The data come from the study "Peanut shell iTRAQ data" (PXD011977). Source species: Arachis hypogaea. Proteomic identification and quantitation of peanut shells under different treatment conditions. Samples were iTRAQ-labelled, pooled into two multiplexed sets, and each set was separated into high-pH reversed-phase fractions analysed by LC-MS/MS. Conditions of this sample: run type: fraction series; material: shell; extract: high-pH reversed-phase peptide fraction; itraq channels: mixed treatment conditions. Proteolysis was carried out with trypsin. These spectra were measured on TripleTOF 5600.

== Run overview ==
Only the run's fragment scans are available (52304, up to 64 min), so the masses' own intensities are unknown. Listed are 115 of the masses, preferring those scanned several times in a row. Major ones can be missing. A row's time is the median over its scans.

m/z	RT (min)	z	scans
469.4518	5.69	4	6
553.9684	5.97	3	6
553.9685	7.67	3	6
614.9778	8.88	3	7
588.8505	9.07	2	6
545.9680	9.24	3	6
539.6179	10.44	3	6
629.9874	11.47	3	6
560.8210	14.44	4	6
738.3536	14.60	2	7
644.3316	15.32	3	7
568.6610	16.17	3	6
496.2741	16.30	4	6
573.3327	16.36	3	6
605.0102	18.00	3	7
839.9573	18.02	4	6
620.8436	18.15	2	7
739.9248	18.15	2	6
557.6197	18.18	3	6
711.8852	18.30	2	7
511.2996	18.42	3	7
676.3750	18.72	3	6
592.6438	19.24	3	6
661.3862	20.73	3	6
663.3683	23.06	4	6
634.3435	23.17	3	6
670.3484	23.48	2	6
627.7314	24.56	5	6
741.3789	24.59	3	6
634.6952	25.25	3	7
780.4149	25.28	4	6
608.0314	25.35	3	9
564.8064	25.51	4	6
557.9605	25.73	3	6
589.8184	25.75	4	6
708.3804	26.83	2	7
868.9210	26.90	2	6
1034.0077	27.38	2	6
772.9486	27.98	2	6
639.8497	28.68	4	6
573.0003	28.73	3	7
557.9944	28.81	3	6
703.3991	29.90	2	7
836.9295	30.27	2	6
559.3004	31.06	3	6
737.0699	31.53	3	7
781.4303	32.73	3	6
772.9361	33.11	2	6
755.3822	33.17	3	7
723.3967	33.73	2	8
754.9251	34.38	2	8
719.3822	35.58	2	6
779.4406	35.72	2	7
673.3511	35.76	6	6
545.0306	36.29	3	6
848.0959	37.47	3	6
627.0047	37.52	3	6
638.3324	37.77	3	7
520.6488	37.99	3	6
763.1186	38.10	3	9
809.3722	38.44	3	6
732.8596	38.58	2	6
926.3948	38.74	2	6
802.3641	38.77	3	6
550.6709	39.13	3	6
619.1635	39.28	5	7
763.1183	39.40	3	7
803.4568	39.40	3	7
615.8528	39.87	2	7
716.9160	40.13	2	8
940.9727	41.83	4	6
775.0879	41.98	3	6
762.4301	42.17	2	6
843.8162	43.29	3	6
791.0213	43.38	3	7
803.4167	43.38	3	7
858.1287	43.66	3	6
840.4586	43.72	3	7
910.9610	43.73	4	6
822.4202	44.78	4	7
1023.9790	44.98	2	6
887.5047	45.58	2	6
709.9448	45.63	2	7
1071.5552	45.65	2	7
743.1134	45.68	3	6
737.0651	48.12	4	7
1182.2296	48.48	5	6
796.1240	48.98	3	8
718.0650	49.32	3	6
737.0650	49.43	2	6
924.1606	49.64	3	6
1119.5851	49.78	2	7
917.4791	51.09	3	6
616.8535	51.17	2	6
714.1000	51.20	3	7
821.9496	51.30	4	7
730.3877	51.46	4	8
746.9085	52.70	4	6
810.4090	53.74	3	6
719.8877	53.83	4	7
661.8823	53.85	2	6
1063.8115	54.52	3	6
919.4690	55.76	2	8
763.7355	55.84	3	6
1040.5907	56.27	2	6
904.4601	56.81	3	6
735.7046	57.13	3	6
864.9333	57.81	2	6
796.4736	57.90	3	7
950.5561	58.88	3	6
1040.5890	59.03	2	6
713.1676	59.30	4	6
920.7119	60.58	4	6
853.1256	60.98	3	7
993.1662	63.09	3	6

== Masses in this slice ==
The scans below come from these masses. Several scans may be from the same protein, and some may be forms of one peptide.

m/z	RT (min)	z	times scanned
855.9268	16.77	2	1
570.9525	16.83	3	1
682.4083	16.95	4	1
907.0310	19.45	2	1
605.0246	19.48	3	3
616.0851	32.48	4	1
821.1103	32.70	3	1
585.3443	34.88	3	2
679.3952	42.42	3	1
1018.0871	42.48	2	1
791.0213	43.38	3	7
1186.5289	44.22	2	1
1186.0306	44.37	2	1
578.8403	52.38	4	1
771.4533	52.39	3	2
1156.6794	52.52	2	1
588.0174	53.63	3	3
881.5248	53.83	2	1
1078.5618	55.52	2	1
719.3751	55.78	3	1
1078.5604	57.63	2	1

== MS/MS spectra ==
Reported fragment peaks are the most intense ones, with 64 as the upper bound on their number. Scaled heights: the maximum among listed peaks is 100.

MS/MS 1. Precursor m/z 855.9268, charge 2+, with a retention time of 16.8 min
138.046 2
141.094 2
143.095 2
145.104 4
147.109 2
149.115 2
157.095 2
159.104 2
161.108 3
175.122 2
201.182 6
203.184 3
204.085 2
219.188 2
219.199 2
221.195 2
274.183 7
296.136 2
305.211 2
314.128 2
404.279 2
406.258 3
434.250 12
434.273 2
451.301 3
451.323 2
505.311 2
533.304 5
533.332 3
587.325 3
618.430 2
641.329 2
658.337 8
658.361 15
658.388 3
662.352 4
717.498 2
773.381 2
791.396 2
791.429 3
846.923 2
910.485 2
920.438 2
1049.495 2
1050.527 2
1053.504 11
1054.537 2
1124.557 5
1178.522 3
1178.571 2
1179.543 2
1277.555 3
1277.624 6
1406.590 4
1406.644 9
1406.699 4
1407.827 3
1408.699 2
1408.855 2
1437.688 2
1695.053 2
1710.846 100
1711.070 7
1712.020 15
Matched peaks:
  175.12 y1
  274.18 y2
  587.33 y5
  658.36 y6
  773.38 y7
  920.44 y8
  1049.50 y9
  1178.52 y10
  1277.62 y11
  434.25 b1
  533.33 b2
  791.40 b4
  1053.50 b6
  1124.56 b7
  1437.69 b10
  641.33 y6-NH3
  406.26 a1
  846.92 p-H2O++
Potential peptides:
#1 (itraq8)-EVEEFDAPSEVR: 99%

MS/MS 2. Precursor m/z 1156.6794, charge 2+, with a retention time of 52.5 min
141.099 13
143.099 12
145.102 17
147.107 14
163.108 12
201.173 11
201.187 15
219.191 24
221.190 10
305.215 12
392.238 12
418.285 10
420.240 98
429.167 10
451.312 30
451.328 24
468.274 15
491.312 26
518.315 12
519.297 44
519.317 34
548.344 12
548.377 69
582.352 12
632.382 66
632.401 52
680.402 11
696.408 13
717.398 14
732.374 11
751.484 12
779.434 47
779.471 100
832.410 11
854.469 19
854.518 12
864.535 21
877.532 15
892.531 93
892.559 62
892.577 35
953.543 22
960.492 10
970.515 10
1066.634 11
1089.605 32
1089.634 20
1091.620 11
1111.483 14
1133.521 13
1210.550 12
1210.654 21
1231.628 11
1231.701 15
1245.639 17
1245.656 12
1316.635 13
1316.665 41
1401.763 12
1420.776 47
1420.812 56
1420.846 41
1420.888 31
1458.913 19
Matched peaks:
  451.31 y1
  582.35 y2
  696.41 y3
  854.47 y5
  953.54 y6
  1066.63 y7
  1210.65 y9
  1420.81 y11
  420.24 b1
  519.32 b2
  632.40 b3
  779.47 b4
  892.53 b5
  1458.91 b11
  779.43 y4-H2O
  392.24 a1
  491.31 a2
  305.22 intact tag
Potential peptides:
#1 (itraq8)-DVIFLPISGLVGTNMK(itraq8): 99%

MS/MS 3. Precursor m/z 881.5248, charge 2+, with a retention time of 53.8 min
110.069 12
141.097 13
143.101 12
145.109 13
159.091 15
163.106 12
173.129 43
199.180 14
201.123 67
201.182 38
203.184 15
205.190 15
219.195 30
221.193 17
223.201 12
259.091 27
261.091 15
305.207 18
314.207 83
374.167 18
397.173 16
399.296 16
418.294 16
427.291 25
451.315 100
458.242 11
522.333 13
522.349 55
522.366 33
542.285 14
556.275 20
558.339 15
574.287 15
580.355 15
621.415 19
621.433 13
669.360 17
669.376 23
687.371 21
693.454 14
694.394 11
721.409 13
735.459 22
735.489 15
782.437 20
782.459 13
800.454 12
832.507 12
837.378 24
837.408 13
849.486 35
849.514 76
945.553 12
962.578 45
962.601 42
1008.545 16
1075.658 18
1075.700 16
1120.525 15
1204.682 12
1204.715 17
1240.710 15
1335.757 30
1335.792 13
Matched peaks:
  451.32 y1
  522.35 y2
  621.42 y3
  735.46 y4
  849.51 y5
  962.60 y6
  1075.66 y7
  1204.72 y8
  1335.76 y9
  201.12 b2
  314.21 b3
  427.29 b4
  558.34 b5
  687.37 b6
  800.45 b7
  1240.71 b11
  945.55 y6-NH3
  669.36 b6-H2O
  782.46 b7-H2O
  173.13 a2
  399.30 a4
  261.09 int(ME)
Potential peptides:
#1 TVLIMELINNVAK(itraq8): 99%

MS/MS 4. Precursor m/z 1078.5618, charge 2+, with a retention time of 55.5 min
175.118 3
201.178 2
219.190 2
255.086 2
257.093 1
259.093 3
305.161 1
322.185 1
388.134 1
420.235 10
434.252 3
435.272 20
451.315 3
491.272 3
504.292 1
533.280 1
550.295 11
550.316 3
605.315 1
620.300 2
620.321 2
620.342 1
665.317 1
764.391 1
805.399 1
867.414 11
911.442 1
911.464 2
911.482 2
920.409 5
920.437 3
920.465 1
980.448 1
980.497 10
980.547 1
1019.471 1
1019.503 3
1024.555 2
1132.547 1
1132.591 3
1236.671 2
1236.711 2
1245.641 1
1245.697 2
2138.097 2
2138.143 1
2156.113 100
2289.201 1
Matched peaks:
  175.12 y1
  322.19 y2
  435.27 y3
  550.30 y4
  665.32 y5
  764.39 y6
  911.46 y7
  1024.56 y8
  1236.71 y10
  420.24 b1
  491.27 b2
  620.32 b3
  805.40 b5
  920.44 b6
  1019.50 b7
  1132.59 b8
  1245.64 b9
  305.16 y2-NH3
  533.28 y4-NH3
  2156.11 p
Potential peptides:
#1 (itraq8)-DAEGQDVLLFVDN(deam)IFR: 99%

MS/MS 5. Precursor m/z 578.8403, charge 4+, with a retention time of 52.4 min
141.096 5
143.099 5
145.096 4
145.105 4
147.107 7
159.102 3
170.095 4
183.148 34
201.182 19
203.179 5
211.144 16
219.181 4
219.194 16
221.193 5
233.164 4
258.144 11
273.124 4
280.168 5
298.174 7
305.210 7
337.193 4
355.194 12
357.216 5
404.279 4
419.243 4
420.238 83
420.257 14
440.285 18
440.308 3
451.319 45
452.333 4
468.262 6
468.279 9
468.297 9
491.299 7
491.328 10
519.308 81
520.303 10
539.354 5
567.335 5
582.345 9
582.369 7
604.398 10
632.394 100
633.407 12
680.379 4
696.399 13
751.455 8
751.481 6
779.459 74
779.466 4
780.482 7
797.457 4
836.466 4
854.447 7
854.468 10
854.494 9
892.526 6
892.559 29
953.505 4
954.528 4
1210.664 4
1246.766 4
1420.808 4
Same neutral mass as scan 2, at another charge and at about the same time. Shared peaks include that scan's b2, b3, b4, y1, y3, y5, y9 and y11.
Matched peaks:
  451.32 y1
  696.40 y3
  797.46 y4
  854.47 y5
  1210.66 y9
  1420.81 y11
  420.24 b1
  519.31 b2
  632.39 b3
  779.46 b4
  836.47 y5-H2O
  468.26 y6-H2O++
  604.40 a3
  183.15 int(LP-CO)
  211.14 int(LP)
  258.14 int(ISG)
  280.17 int(PIS-H2O)
  298.17 int(PIS)
  357.22 int(SGLV)
  468.28 int(PISGL)
  305.21 intact tag
Potential peptides:
#1 (itraq8)-DVIFLPISGLVGTNMK(itraq8): 99%

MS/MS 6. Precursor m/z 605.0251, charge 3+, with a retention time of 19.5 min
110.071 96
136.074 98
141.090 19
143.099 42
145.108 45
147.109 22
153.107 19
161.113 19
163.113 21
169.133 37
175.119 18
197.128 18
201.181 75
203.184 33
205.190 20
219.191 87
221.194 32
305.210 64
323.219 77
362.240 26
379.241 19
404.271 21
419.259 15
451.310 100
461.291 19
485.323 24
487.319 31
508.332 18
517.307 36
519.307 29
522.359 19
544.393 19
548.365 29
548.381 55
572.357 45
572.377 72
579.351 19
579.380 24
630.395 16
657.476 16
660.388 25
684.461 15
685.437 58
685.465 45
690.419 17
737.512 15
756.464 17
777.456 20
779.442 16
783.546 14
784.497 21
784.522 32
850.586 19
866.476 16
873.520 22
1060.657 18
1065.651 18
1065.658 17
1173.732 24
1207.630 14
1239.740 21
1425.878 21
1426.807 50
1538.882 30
Matched peaks:
  451.31 y1
  522.36 y2
  579.38 y3
  866.48 y6
  362.24 b1
  572.38 b3
  685.47 b4
  784.52 b5
  690.42 y4-H2O
  136.07 imm. Y
Potential peptides:
#1 (itraq8)-GPLIVYGTEGAK(itraq8): 99%

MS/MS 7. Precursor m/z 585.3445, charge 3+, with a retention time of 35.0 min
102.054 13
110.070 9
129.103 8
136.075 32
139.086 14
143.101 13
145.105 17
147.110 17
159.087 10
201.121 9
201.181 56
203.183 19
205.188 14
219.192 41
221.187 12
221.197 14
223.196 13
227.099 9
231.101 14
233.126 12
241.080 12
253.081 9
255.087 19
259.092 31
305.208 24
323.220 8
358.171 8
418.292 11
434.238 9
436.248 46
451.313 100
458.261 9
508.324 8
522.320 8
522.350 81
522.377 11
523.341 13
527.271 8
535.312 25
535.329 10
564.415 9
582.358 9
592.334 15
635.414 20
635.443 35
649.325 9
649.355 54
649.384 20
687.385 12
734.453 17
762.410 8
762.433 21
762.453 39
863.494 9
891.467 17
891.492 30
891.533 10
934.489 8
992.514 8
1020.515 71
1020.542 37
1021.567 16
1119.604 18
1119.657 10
Matched peaks:
  451.31 y1
  522.35 y2
  635.44 y3
  436.25 b1
  535.33 b2
  592.33 b3
  649.36 b4
  762.45 b5
  891.49 b6
  1020.54 b7
  1119.60 b8
  734.45 a5
  863.49 a6
  102.05 imm. E
Potential peptides:
#1 (itraq8)-MVGGIEEVIAK(itraq8): 99%

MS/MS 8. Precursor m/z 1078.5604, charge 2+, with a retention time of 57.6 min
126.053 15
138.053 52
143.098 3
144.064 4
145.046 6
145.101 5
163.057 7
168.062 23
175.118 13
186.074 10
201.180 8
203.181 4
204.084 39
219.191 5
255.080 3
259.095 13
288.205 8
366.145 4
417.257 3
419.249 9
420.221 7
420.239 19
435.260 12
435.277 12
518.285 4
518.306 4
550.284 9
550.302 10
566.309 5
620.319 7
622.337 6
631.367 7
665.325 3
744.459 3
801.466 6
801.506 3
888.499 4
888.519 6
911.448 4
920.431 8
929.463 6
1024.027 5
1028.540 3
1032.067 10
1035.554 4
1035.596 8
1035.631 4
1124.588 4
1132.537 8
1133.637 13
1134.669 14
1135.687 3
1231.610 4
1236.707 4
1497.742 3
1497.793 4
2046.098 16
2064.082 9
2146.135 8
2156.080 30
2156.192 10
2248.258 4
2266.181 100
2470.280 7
Same precursor as scan 4, but 2 min later. The peaks in common include scan 4's b3, b6, y1, y3, y4, y5, y7 and y10.
Matched peaks:
  175.12 y1
  435.28 y3
  550.30 y4
  665.33 y5
  911.45 y7
  1236.71 y10
  420.24 b1
  620.32 b3
  920.43 b6
  417.26 y3-H2O
Potential peptides:
#1 (itraq8)-DAEGQDVLLFVDN(deam)IFR: 90%

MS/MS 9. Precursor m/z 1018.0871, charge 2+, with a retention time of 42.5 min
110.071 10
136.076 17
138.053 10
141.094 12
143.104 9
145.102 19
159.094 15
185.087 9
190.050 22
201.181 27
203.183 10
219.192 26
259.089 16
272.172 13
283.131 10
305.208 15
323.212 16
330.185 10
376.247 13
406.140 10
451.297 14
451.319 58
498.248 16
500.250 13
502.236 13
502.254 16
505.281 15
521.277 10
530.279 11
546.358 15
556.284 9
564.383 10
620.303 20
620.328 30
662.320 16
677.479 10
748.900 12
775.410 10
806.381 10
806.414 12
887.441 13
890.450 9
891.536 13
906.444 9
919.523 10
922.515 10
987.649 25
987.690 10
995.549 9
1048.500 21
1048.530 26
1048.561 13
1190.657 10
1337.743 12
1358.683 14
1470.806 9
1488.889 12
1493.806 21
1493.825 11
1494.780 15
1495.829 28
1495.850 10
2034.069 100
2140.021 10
Matched peaks:
  451.32 y1
  677.48 y3
  987.65 y6
  376.25 b1
  620.33 b3
  806.41 b4
  1048.53 b6
  1358.68 b9
  159.09 imm. W
Potential peptides:
#1 (itraq8)-AEDWLEPNVLLK(itraq8): 99%

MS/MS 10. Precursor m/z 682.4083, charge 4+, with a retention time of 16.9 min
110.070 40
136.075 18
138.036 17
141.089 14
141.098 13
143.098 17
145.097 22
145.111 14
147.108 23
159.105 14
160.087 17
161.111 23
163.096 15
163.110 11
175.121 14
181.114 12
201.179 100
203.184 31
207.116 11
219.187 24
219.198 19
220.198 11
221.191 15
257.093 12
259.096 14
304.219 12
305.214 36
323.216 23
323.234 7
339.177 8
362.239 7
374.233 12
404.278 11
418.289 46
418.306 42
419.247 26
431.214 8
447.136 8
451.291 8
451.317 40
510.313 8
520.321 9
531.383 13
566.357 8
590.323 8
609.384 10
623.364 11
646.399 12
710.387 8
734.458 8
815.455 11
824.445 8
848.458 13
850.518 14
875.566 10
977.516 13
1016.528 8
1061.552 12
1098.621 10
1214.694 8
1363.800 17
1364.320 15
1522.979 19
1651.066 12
Matched peaks:
  451.32 y1
  1522.98 y8
  1651.07 y9
  875.57 y10++
  1098.62 y14++
  418.29 b1
  531.38 b2
  646.40 b3
  848.46 b5
  977.52 b6
  1363.80 p++
  305.21 intact tag
Potential peptides:
#1 (itraq8)-IIN(deam)SDEVQSVVRPTK(itraq8)K(itraq8): 95%

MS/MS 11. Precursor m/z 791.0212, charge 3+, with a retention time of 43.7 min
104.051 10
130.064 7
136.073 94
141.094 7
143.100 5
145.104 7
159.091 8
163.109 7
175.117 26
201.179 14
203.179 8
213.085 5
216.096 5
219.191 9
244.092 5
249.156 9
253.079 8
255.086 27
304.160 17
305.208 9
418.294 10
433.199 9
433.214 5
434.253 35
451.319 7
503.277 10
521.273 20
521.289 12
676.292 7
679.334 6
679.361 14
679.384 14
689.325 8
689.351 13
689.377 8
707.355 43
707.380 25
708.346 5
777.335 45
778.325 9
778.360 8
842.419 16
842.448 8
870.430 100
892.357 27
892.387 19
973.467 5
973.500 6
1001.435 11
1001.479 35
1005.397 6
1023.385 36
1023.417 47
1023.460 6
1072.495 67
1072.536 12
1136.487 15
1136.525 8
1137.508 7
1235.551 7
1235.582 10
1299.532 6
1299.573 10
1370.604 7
Matched peaks:
  175.12 y1
  304.16 y2
  433.20 y3
  676.29 y5
  777.34 y6
  892.36 y7
  1023.42 y8
  1136.49 y9
  1299.53 y10
  1370.60 y11
  434.25 b1
  521.29 b2
  707.36 b3
  870.43 b4
  1001.48 b5
  1072.50 b6
  1235.58 b7
  1005.40 y8-H2O
  503.28 b2-H2O
  689.35 b3-H2O
  679.36 a3
  973.47 a5
  216.10 int(TN)
  244.09 int(NE)
  104.05 imm. M
  136.07 imm. Y
  159.09 imm. W
Potential peptides:
#1 (itraq8)-ESWYMAYIMDTNEEER: 99%

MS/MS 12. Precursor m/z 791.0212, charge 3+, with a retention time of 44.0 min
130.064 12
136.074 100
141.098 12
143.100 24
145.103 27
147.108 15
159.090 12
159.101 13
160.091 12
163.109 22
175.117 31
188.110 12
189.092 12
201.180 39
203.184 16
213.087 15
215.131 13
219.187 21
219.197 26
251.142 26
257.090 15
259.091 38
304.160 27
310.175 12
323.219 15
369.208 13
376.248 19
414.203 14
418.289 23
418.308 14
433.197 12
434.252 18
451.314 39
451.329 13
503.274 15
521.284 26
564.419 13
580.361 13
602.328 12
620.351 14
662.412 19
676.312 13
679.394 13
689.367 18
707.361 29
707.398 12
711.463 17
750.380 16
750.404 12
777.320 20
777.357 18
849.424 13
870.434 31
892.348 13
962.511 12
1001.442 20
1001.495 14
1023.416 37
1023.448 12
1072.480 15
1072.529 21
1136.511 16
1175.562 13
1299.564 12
The same precursor as scan 11 and at about the same time. The peaks in common include that scan's b6, y1, y2, y3, y6, y7, y8 and y9.
Matched peaks:
  175.12 y1
  304.16 y2
  433.20 y3
  777.32 y6
  892.35 y7
  1023.42 y8
  1136.51 y9
  1299.56 y10
  434.25 b1
  521.28 b2
  707.36 b3
  870.43 b4
  1072.48 b6
  503.27 b2-H2O
  689.37 b3-H2O
  136.07 imm. Y
  159.09 imm. W
Potential peptides:
#1 (itraq8)-ESWYMAYIMDTNEEER: 99%

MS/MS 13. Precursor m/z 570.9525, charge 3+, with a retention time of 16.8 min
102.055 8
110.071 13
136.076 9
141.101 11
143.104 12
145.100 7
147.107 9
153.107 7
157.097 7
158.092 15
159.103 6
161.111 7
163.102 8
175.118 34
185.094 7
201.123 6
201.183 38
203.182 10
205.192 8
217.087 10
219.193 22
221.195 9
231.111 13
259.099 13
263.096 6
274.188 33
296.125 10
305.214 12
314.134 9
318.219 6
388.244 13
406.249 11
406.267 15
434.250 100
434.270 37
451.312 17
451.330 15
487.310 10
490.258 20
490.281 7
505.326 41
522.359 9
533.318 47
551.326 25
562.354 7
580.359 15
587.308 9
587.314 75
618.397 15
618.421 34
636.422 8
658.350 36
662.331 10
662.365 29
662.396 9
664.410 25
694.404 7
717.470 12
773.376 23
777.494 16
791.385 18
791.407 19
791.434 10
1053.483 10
Same neutral mass as scan 1, at another charge and at about the same time. Recurring here: scan 1's b1, b4, y1, y2, y5, y6 and y7.
Matched peaks:
  175.12 y1
  274.19 y2
  490.26 y4
  587.31 y5
  658.35 y6
  773.38 y7
  434.25 b1
  533.32 b2
  662.37 b3
  791.41 b4
  158.09 y1-NH3
  505.33 a2
  296.13 int(PSE-H2O)
  314.13 int(PSE)
  102.06 imm. E
  305.21 intact tag
Potential peptides:
#1 (itraq8)-EVEEFDAPSEVR: 99%

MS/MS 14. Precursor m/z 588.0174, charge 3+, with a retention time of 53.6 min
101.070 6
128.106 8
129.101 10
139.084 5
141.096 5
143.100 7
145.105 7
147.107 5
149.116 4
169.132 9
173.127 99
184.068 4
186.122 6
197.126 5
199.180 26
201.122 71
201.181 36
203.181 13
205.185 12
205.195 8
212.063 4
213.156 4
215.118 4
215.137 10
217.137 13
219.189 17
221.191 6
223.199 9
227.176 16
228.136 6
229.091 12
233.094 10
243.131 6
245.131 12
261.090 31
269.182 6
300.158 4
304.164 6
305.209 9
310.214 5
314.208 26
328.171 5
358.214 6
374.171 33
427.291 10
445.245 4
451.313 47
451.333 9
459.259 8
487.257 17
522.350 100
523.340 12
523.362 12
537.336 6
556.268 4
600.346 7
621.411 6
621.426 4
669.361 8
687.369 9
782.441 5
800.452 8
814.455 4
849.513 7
Same neutral mass as scan 3, in a different charge state and at about the same time. Shared peaks include that scan's b3, b4, b6, b7, y1, y2, y3 and y5.
Matched peaks:
  451.31 y1
  522.35 y2
  621.43 y3
  849.51 y5
  201.12 b2
  314.21 b3
  427.29 b4
  687.37 b6
  800.45 b7
  669.36 b6-H2O
  782.44 b7-H2O
  173.13 a2
  199.18 int(LI-CO)
  215.14 int(EL-CO)
  217.14 int(IM-CO)
  227.18 int(LI)
  229.09 int(NN)
  233.09 int(ME-CO)
  243.13 int(EL)
  245.13 int(IM)
  261.09 int(ME)
  358.21 int(LIM)
  374.17 int(IME)
  487.26 int(LIME)
  305.21 intact tag
Potential peptides:
#1 TVLIMELINNVAK(itraq8): 99%

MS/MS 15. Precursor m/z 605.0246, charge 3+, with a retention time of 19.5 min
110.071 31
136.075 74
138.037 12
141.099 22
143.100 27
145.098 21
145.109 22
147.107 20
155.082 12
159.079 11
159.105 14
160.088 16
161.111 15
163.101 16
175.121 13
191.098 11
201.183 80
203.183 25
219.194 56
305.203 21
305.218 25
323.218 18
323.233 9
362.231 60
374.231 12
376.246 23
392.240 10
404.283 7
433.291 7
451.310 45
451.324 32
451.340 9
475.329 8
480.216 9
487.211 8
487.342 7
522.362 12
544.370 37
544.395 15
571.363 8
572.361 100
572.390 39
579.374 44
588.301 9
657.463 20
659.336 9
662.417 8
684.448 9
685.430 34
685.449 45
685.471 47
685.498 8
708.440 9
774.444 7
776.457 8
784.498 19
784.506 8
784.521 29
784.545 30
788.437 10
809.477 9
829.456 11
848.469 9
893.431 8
Same precursor as scan 6 and at about the same time. Recurring here: scan 6's b1, b4, b5, y2 and y3.
Matched peaks:
  451.32 y1
  522.36 y2
  579.37 y3
  809.48 y5
  362.23 b1
  572.36 b3
  685.45 b4
  784.52 b5
  848.47 y6-H2O
  544.37 a3
  136.08 imm. Y
Potential peptides:
#1 (itraq8)-GPLIVYGTEGAK(itraq8): 99%

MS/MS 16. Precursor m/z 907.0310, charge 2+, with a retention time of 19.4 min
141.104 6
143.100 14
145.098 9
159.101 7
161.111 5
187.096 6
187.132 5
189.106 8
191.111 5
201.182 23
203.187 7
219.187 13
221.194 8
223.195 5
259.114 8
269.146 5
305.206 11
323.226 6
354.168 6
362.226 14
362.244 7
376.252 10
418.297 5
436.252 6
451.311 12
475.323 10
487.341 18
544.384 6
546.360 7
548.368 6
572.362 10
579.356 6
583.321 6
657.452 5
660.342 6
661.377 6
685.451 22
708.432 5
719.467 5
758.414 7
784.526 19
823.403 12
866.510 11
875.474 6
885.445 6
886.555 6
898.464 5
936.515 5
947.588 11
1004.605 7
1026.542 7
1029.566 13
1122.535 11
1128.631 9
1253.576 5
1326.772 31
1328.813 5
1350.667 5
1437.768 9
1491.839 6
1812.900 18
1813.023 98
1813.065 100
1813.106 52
Same neutral mass as scan 15, at another charge and at about the same time. Shared peaks include scan 15's b3, b4 and b5.
Matched peaks:
  451.31 y1
  708.43 y4
  1029.57 y7
  1128.63 y8
  572.36 b3
  685.45 b4
  784.53 b5
  947.59 b6
  1004.61 b7
  544.38 a3
  1813.07 p
Potential peptides:
#1 (itraq8)-GPLIVYGTEGAK(itraq8): 90%

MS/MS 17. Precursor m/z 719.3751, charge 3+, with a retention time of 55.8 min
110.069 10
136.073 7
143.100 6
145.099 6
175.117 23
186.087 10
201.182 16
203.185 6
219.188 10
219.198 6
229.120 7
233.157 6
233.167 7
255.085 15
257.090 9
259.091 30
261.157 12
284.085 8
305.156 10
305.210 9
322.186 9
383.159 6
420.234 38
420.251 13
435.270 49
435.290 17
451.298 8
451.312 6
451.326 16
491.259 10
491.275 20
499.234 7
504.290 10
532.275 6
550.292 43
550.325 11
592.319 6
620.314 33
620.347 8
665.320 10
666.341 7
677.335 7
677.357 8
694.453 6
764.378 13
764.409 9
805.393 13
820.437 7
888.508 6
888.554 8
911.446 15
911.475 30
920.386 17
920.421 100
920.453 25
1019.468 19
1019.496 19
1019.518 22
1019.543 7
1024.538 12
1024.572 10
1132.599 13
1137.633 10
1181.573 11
Same neutral mass as scan 8, at another charge, but 2 min earlier. Recurring here: scan 8's b1, b3, b6, y1, y3, y4 and y5.
Matched peaks:
  175.12 y1
  322.19 y2
  435.27 y3
  550.29 y4
  665.32 y5
  764.38 y6
  911.48 y7
  1024.54 y8
  1137.63 y9
  420.23 b1
  491.28 b2
  620.31 b3
  677.34 b4
  805.39 b5
  920.42 b6
  1019.50 b7
  305.16 y2-NH3
  592.32 a3
  186.09 int(GQ)
  261.16 int(LF)
  305.21 intact tag
Potential peptides:
#1 (itraq8)-DAEGQDVLLFVDN(deam)IFR: 99%

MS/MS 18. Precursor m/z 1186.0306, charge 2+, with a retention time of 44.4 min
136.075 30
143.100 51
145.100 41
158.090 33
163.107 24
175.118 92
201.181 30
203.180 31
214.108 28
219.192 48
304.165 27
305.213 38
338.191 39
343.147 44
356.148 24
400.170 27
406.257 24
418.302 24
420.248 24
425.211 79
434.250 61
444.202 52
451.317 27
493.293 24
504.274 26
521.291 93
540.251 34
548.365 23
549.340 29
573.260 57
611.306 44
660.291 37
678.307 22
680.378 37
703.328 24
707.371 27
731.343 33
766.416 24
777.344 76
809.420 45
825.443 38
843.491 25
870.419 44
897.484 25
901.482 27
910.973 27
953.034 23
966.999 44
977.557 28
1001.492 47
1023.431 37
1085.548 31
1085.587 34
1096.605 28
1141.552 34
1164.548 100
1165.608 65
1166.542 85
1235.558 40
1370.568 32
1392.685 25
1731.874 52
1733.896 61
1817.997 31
The same neutral mass as scan 11, in a different charge state. The peaks in common include that scan's b1, b2, b3, b4, b7, y1, y2 and y6.
Matched peaks:
  175.12 y1
  304.17 y2
  777.34 y6
  1370.57 y11
  434.25 b1
  521.29 b2
  707.37 b3
  870.42 b4
  1235.56 b7
  158.09 y1-NH3
  406.26 a1
  493.29 a2
  136.08 imm. Y
  305.21 intact tag
Potential peptides:
#1 (itraq8)-ESWYMAYIMDTNEEER: 99%

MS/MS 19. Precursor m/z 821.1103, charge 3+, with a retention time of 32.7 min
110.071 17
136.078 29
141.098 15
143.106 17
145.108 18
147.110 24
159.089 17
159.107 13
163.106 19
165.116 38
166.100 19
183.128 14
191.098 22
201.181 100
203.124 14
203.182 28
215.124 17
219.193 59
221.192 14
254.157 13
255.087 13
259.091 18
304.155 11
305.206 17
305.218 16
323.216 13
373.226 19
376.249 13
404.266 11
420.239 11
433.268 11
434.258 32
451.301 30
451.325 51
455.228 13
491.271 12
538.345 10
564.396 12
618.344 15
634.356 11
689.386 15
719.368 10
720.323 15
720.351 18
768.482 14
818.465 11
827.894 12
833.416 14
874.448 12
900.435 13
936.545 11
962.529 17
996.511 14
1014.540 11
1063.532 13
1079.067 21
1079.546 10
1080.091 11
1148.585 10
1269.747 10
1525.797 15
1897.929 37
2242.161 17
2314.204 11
Matched peaks:
  451.33 y1
  564.40 y2
  404.27 y5++
  1014.54 y15++
  434.26 b1
  491.27 b2
  720.35 b4
  833.42 b5
  996.51 b6
  827.89 b11++
  1897.93 b14
  136.08 imm. Y
Potential peptides:
#1 (itraq8)-EGNDLYREMIESGVIK(itraq8): 99%

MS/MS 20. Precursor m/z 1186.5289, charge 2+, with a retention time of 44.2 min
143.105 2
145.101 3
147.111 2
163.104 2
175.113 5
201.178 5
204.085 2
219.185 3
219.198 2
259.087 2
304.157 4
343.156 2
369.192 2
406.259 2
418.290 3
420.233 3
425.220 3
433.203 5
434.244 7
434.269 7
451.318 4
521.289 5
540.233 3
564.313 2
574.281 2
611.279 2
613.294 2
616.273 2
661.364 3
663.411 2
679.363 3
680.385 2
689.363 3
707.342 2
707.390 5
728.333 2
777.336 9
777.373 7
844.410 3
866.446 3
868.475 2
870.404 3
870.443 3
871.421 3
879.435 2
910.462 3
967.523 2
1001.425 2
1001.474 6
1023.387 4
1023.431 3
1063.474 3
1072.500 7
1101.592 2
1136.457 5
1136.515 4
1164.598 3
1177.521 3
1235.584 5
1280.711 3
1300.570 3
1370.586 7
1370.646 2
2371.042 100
Matched peaks:
  304.16 y2
  433.20 y3
  777.34 y6
  1023.39 y8
  1370.59 y11
  521.29 b2
  870.44 b4
  1001.47 b5
  1072.50 b6
  1235.58 b7
  689.36 b3-H2O
  406.26 a1
  679.36 a3
  1177.52 p-NH3++
  2371.04 p
Potential peptides:
#1 (itraq8)-ESWYMAYIMDTNEEER isolated at M+1: 99%

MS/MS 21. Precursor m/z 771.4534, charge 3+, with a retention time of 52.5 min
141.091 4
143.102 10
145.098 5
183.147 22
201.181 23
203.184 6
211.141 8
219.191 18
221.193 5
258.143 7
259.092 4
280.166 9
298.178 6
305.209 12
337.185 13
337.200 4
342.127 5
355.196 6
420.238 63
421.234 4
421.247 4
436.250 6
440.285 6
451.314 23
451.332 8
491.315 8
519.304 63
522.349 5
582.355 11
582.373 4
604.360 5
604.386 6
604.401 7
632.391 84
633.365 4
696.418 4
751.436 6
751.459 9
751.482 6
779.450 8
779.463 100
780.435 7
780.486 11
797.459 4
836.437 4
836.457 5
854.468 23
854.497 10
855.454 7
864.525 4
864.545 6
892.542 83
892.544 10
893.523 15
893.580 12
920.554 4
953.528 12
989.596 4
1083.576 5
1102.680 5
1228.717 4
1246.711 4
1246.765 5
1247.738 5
The same neutral mass as scan 2, in a different charge state and at about the same time. Recurring here: scan 2's b2, b3, b4, b5, y1, y2, y5 and y6.
Matched peaks:
  451.31 y1
  582.36 y2
  797.46 y4
  854.47 y5
  953.53 y6
  420.24 b1
  519.30 b2
  632.39 b3
  779.46 b4
  892.54 b5
  989.60 b6
  1102.68 b7
  1246.71 b9
  779.45 y4-H2O
  780.44 y4-NH3
  836.46 y5-H2O
  1228.72 b9-H2O
  491.32 a2
  604.40 a3
  751.46 a4
  864.55 a5
  183.15 int(LP-CO)
  211.14 int(LP)
  258.14 int(ISG)
  280.17 int(PIS-H2O)
  298.18 int(PIS)
  355.20 int(PISG)
  305.21 intact tag
Potential peptides:
#1 (itraq8)-DVIFLPISGLVGTNMK(itraq8): 99%

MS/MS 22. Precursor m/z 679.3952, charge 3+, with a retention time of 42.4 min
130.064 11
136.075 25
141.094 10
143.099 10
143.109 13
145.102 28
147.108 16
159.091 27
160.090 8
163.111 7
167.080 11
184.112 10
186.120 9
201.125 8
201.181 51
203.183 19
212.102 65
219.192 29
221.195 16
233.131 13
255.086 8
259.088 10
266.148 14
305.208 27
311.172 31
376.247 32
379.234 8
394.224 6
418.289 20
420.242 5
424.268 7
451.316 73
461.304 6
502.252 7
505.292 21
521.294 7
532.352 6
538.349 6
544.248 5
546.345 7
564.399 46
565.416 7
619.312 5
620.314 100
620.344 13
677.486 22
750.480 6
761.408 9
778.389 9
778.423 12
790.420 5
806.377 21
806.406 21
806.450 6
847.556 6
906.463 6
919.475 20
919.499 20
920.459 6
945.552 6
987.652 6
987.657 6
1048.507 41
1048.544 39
Matched peaks:
  451.32 y1
  564.40 y2
  677.49 y3
  987.65 y6
  376.25 b1
  505.29 b2
  620.31 b3
  806.41 b4
  919.48 b5
  1048.51 b6
  311.17 int(PNV)
  159.09 imm. W
  305.21 intact tag
Potential peptides:
#1 (itraq8)-AEDWLEPNVLLK(itraq8) isolated at M+1: 99%

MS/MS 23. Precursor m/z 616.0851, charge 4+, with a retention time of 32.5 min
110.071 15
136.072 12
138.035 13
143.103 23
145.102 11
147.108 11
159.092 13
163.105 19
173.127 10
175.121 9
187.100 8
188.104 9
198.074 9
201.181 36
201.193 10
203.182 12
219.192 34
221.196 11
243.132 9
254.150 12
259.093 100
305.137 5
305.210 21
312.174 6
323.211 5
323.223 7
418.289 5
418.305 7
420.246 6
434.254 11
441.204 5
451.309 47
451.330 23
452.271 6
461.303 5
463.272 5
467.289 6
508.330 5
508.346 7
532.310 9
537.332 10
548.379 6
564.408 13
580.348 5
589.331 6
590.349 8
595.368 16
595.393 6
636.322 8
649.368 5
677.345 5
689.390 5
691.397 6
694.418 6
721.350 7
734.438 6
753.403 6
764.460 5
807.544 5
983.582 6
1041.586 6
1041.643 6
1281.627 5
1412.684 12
Matched peaks:
  564.41 y2
  434.25 b1
  1281.63 b8
  1412.68 b9
  305.21 intact tag
Potential peptides:
#1 (itraq8)-EGNDLYREMIESGVIK(itraq8): 90%

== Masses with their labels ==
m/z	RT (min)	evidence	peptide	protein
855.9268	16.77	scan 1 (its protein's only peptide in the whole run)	(itraq8)-EVEEFDAPSEVR	Xylulose kinase (A0A445C8W8) (rests on one peptide)
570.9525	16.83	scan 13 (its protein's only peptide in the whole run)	(itraq8)-EVEEFDAPSEVR	Xylulose kinase (A0A445C8W8) (rests on one peptide)
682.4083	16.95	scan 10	(itraq8)-IIN(deam)SDEVQSVVRPTK(itraq8)K(itraq8)	60S ribosomal protein L4/L1 (A0A075BIU4)
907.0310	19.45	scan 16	(itraq8)-GPLIVYGTEGAK(itraq8)	60S ribosomal protein L4/L1 (A0A075BIU4)
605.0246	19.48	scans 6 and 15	(itraq8)-GPLIVYGTEGAK(itraq8)	60S ribosomal protein L4/L1 (A0A075BIU4)
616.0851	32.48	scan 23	(itraq8)-EGNDLYREMIESGVIK(itraq8)	ATP synthase subunit beta (A0A444XW77)
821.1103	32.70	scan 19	(itraq8)-EGNDLYREMIESGVIK(itraq8)	ATP synthase subunit beta (A0A444XW77)
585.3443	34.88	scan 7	(itraq8)-MVGGIEEVIAK(itraq8)	ATP synthase subunit beta (A0A444XW77)
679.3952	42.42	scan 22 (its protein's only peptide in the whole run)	(itraq8)-AEDWLEPNVLLK(itraq8) isolated at M+1	Acyl-coenzyme A oxidase (A0A444WUN4) (rests on one peptide)
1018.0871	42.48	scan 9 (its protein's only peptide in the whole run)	(itraq8)-AEDWLEPNVLLK(itraq8)	Acyl-coenzyme A oxidase (A0A444WUN4) (rests on one peptide)
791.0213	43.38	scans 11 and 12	(itraq8)-ESWYMAYIMDTNEEER	Tr-type G domain-containing protein (A0A444Z0T7)
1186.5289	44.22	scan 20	(itraq8)-ESWYMAYIMDTNEEER isolated at M+1	Tr-type G domain-containing protein (A0A444Z0T7)
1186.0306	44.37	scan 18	(itraq8)-ESWYMAYIMDTNEEER	Tr-type G domain-containing protein (A0A444Z0T7)
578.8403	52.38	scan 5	(itraq8)-DVIFLPISGLVGTNMK(itraq8)	Tr-type G domain-containing protein (A0A444Z0T7)
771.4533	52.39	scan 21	(itraq8)-DVIFLPISGLVGTNMK(itraq8)	Tr-type G domain-containing protein (A0A444Z0T7)
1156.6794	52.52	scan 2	(itraq8)-DVIFLPISGLVGTNMK(itraq8)	Tr-type G domain-containing protein (A0A444Z0T7)
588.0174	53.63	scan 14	TVLIMELINNVAK(itraq8)	ATP synthase subunit beta (A0A444XW77)
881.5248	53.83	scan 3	TVLIMELINNVAK(itraq8)	ATP synthase subunit beta (A0A444XW77)
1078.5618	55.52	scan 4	(itraq8)-DAEGQDVLLFVDN(deam)IFR	ATP synthase subunit beta (A0A444XW77)
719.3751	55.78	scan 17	(itraq8)-DAEGQDVLLFVDN(deam)IFR	ATP synthase subunit beta (A0A444XW77)
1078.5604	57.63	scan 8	(itraq8)-DAEGQDVLLFVDN(deam)IFR	ATP synthase subunit beta (A0A444XW77)

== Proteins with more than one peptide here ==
- Scans 2, 5, 11, 12, 18, 20 and 21: 2 peptides of Tr-type G domain-containing protein (Ahy_B05g075259, A0A444Z0T7). These scans cover residues 124-139 and 260-275 of its 503 residues.
- Scans 3, 4, 7, 8, 14, 17, 19 and 23: 4 peptides of ATP synthase subunit beta (Ahy_A09g042123, A0A444XW77). These scans cover residues 242-254, 271-286, 326-341 and 540-550 of its 560 residues.
- Scans 6, 10, 15 and 16: 2 peptides of 60S ribosomal protein L4/L1 (A0A075BIU4). These scans cover residues 211-222 and 298-313 of its 406 residues.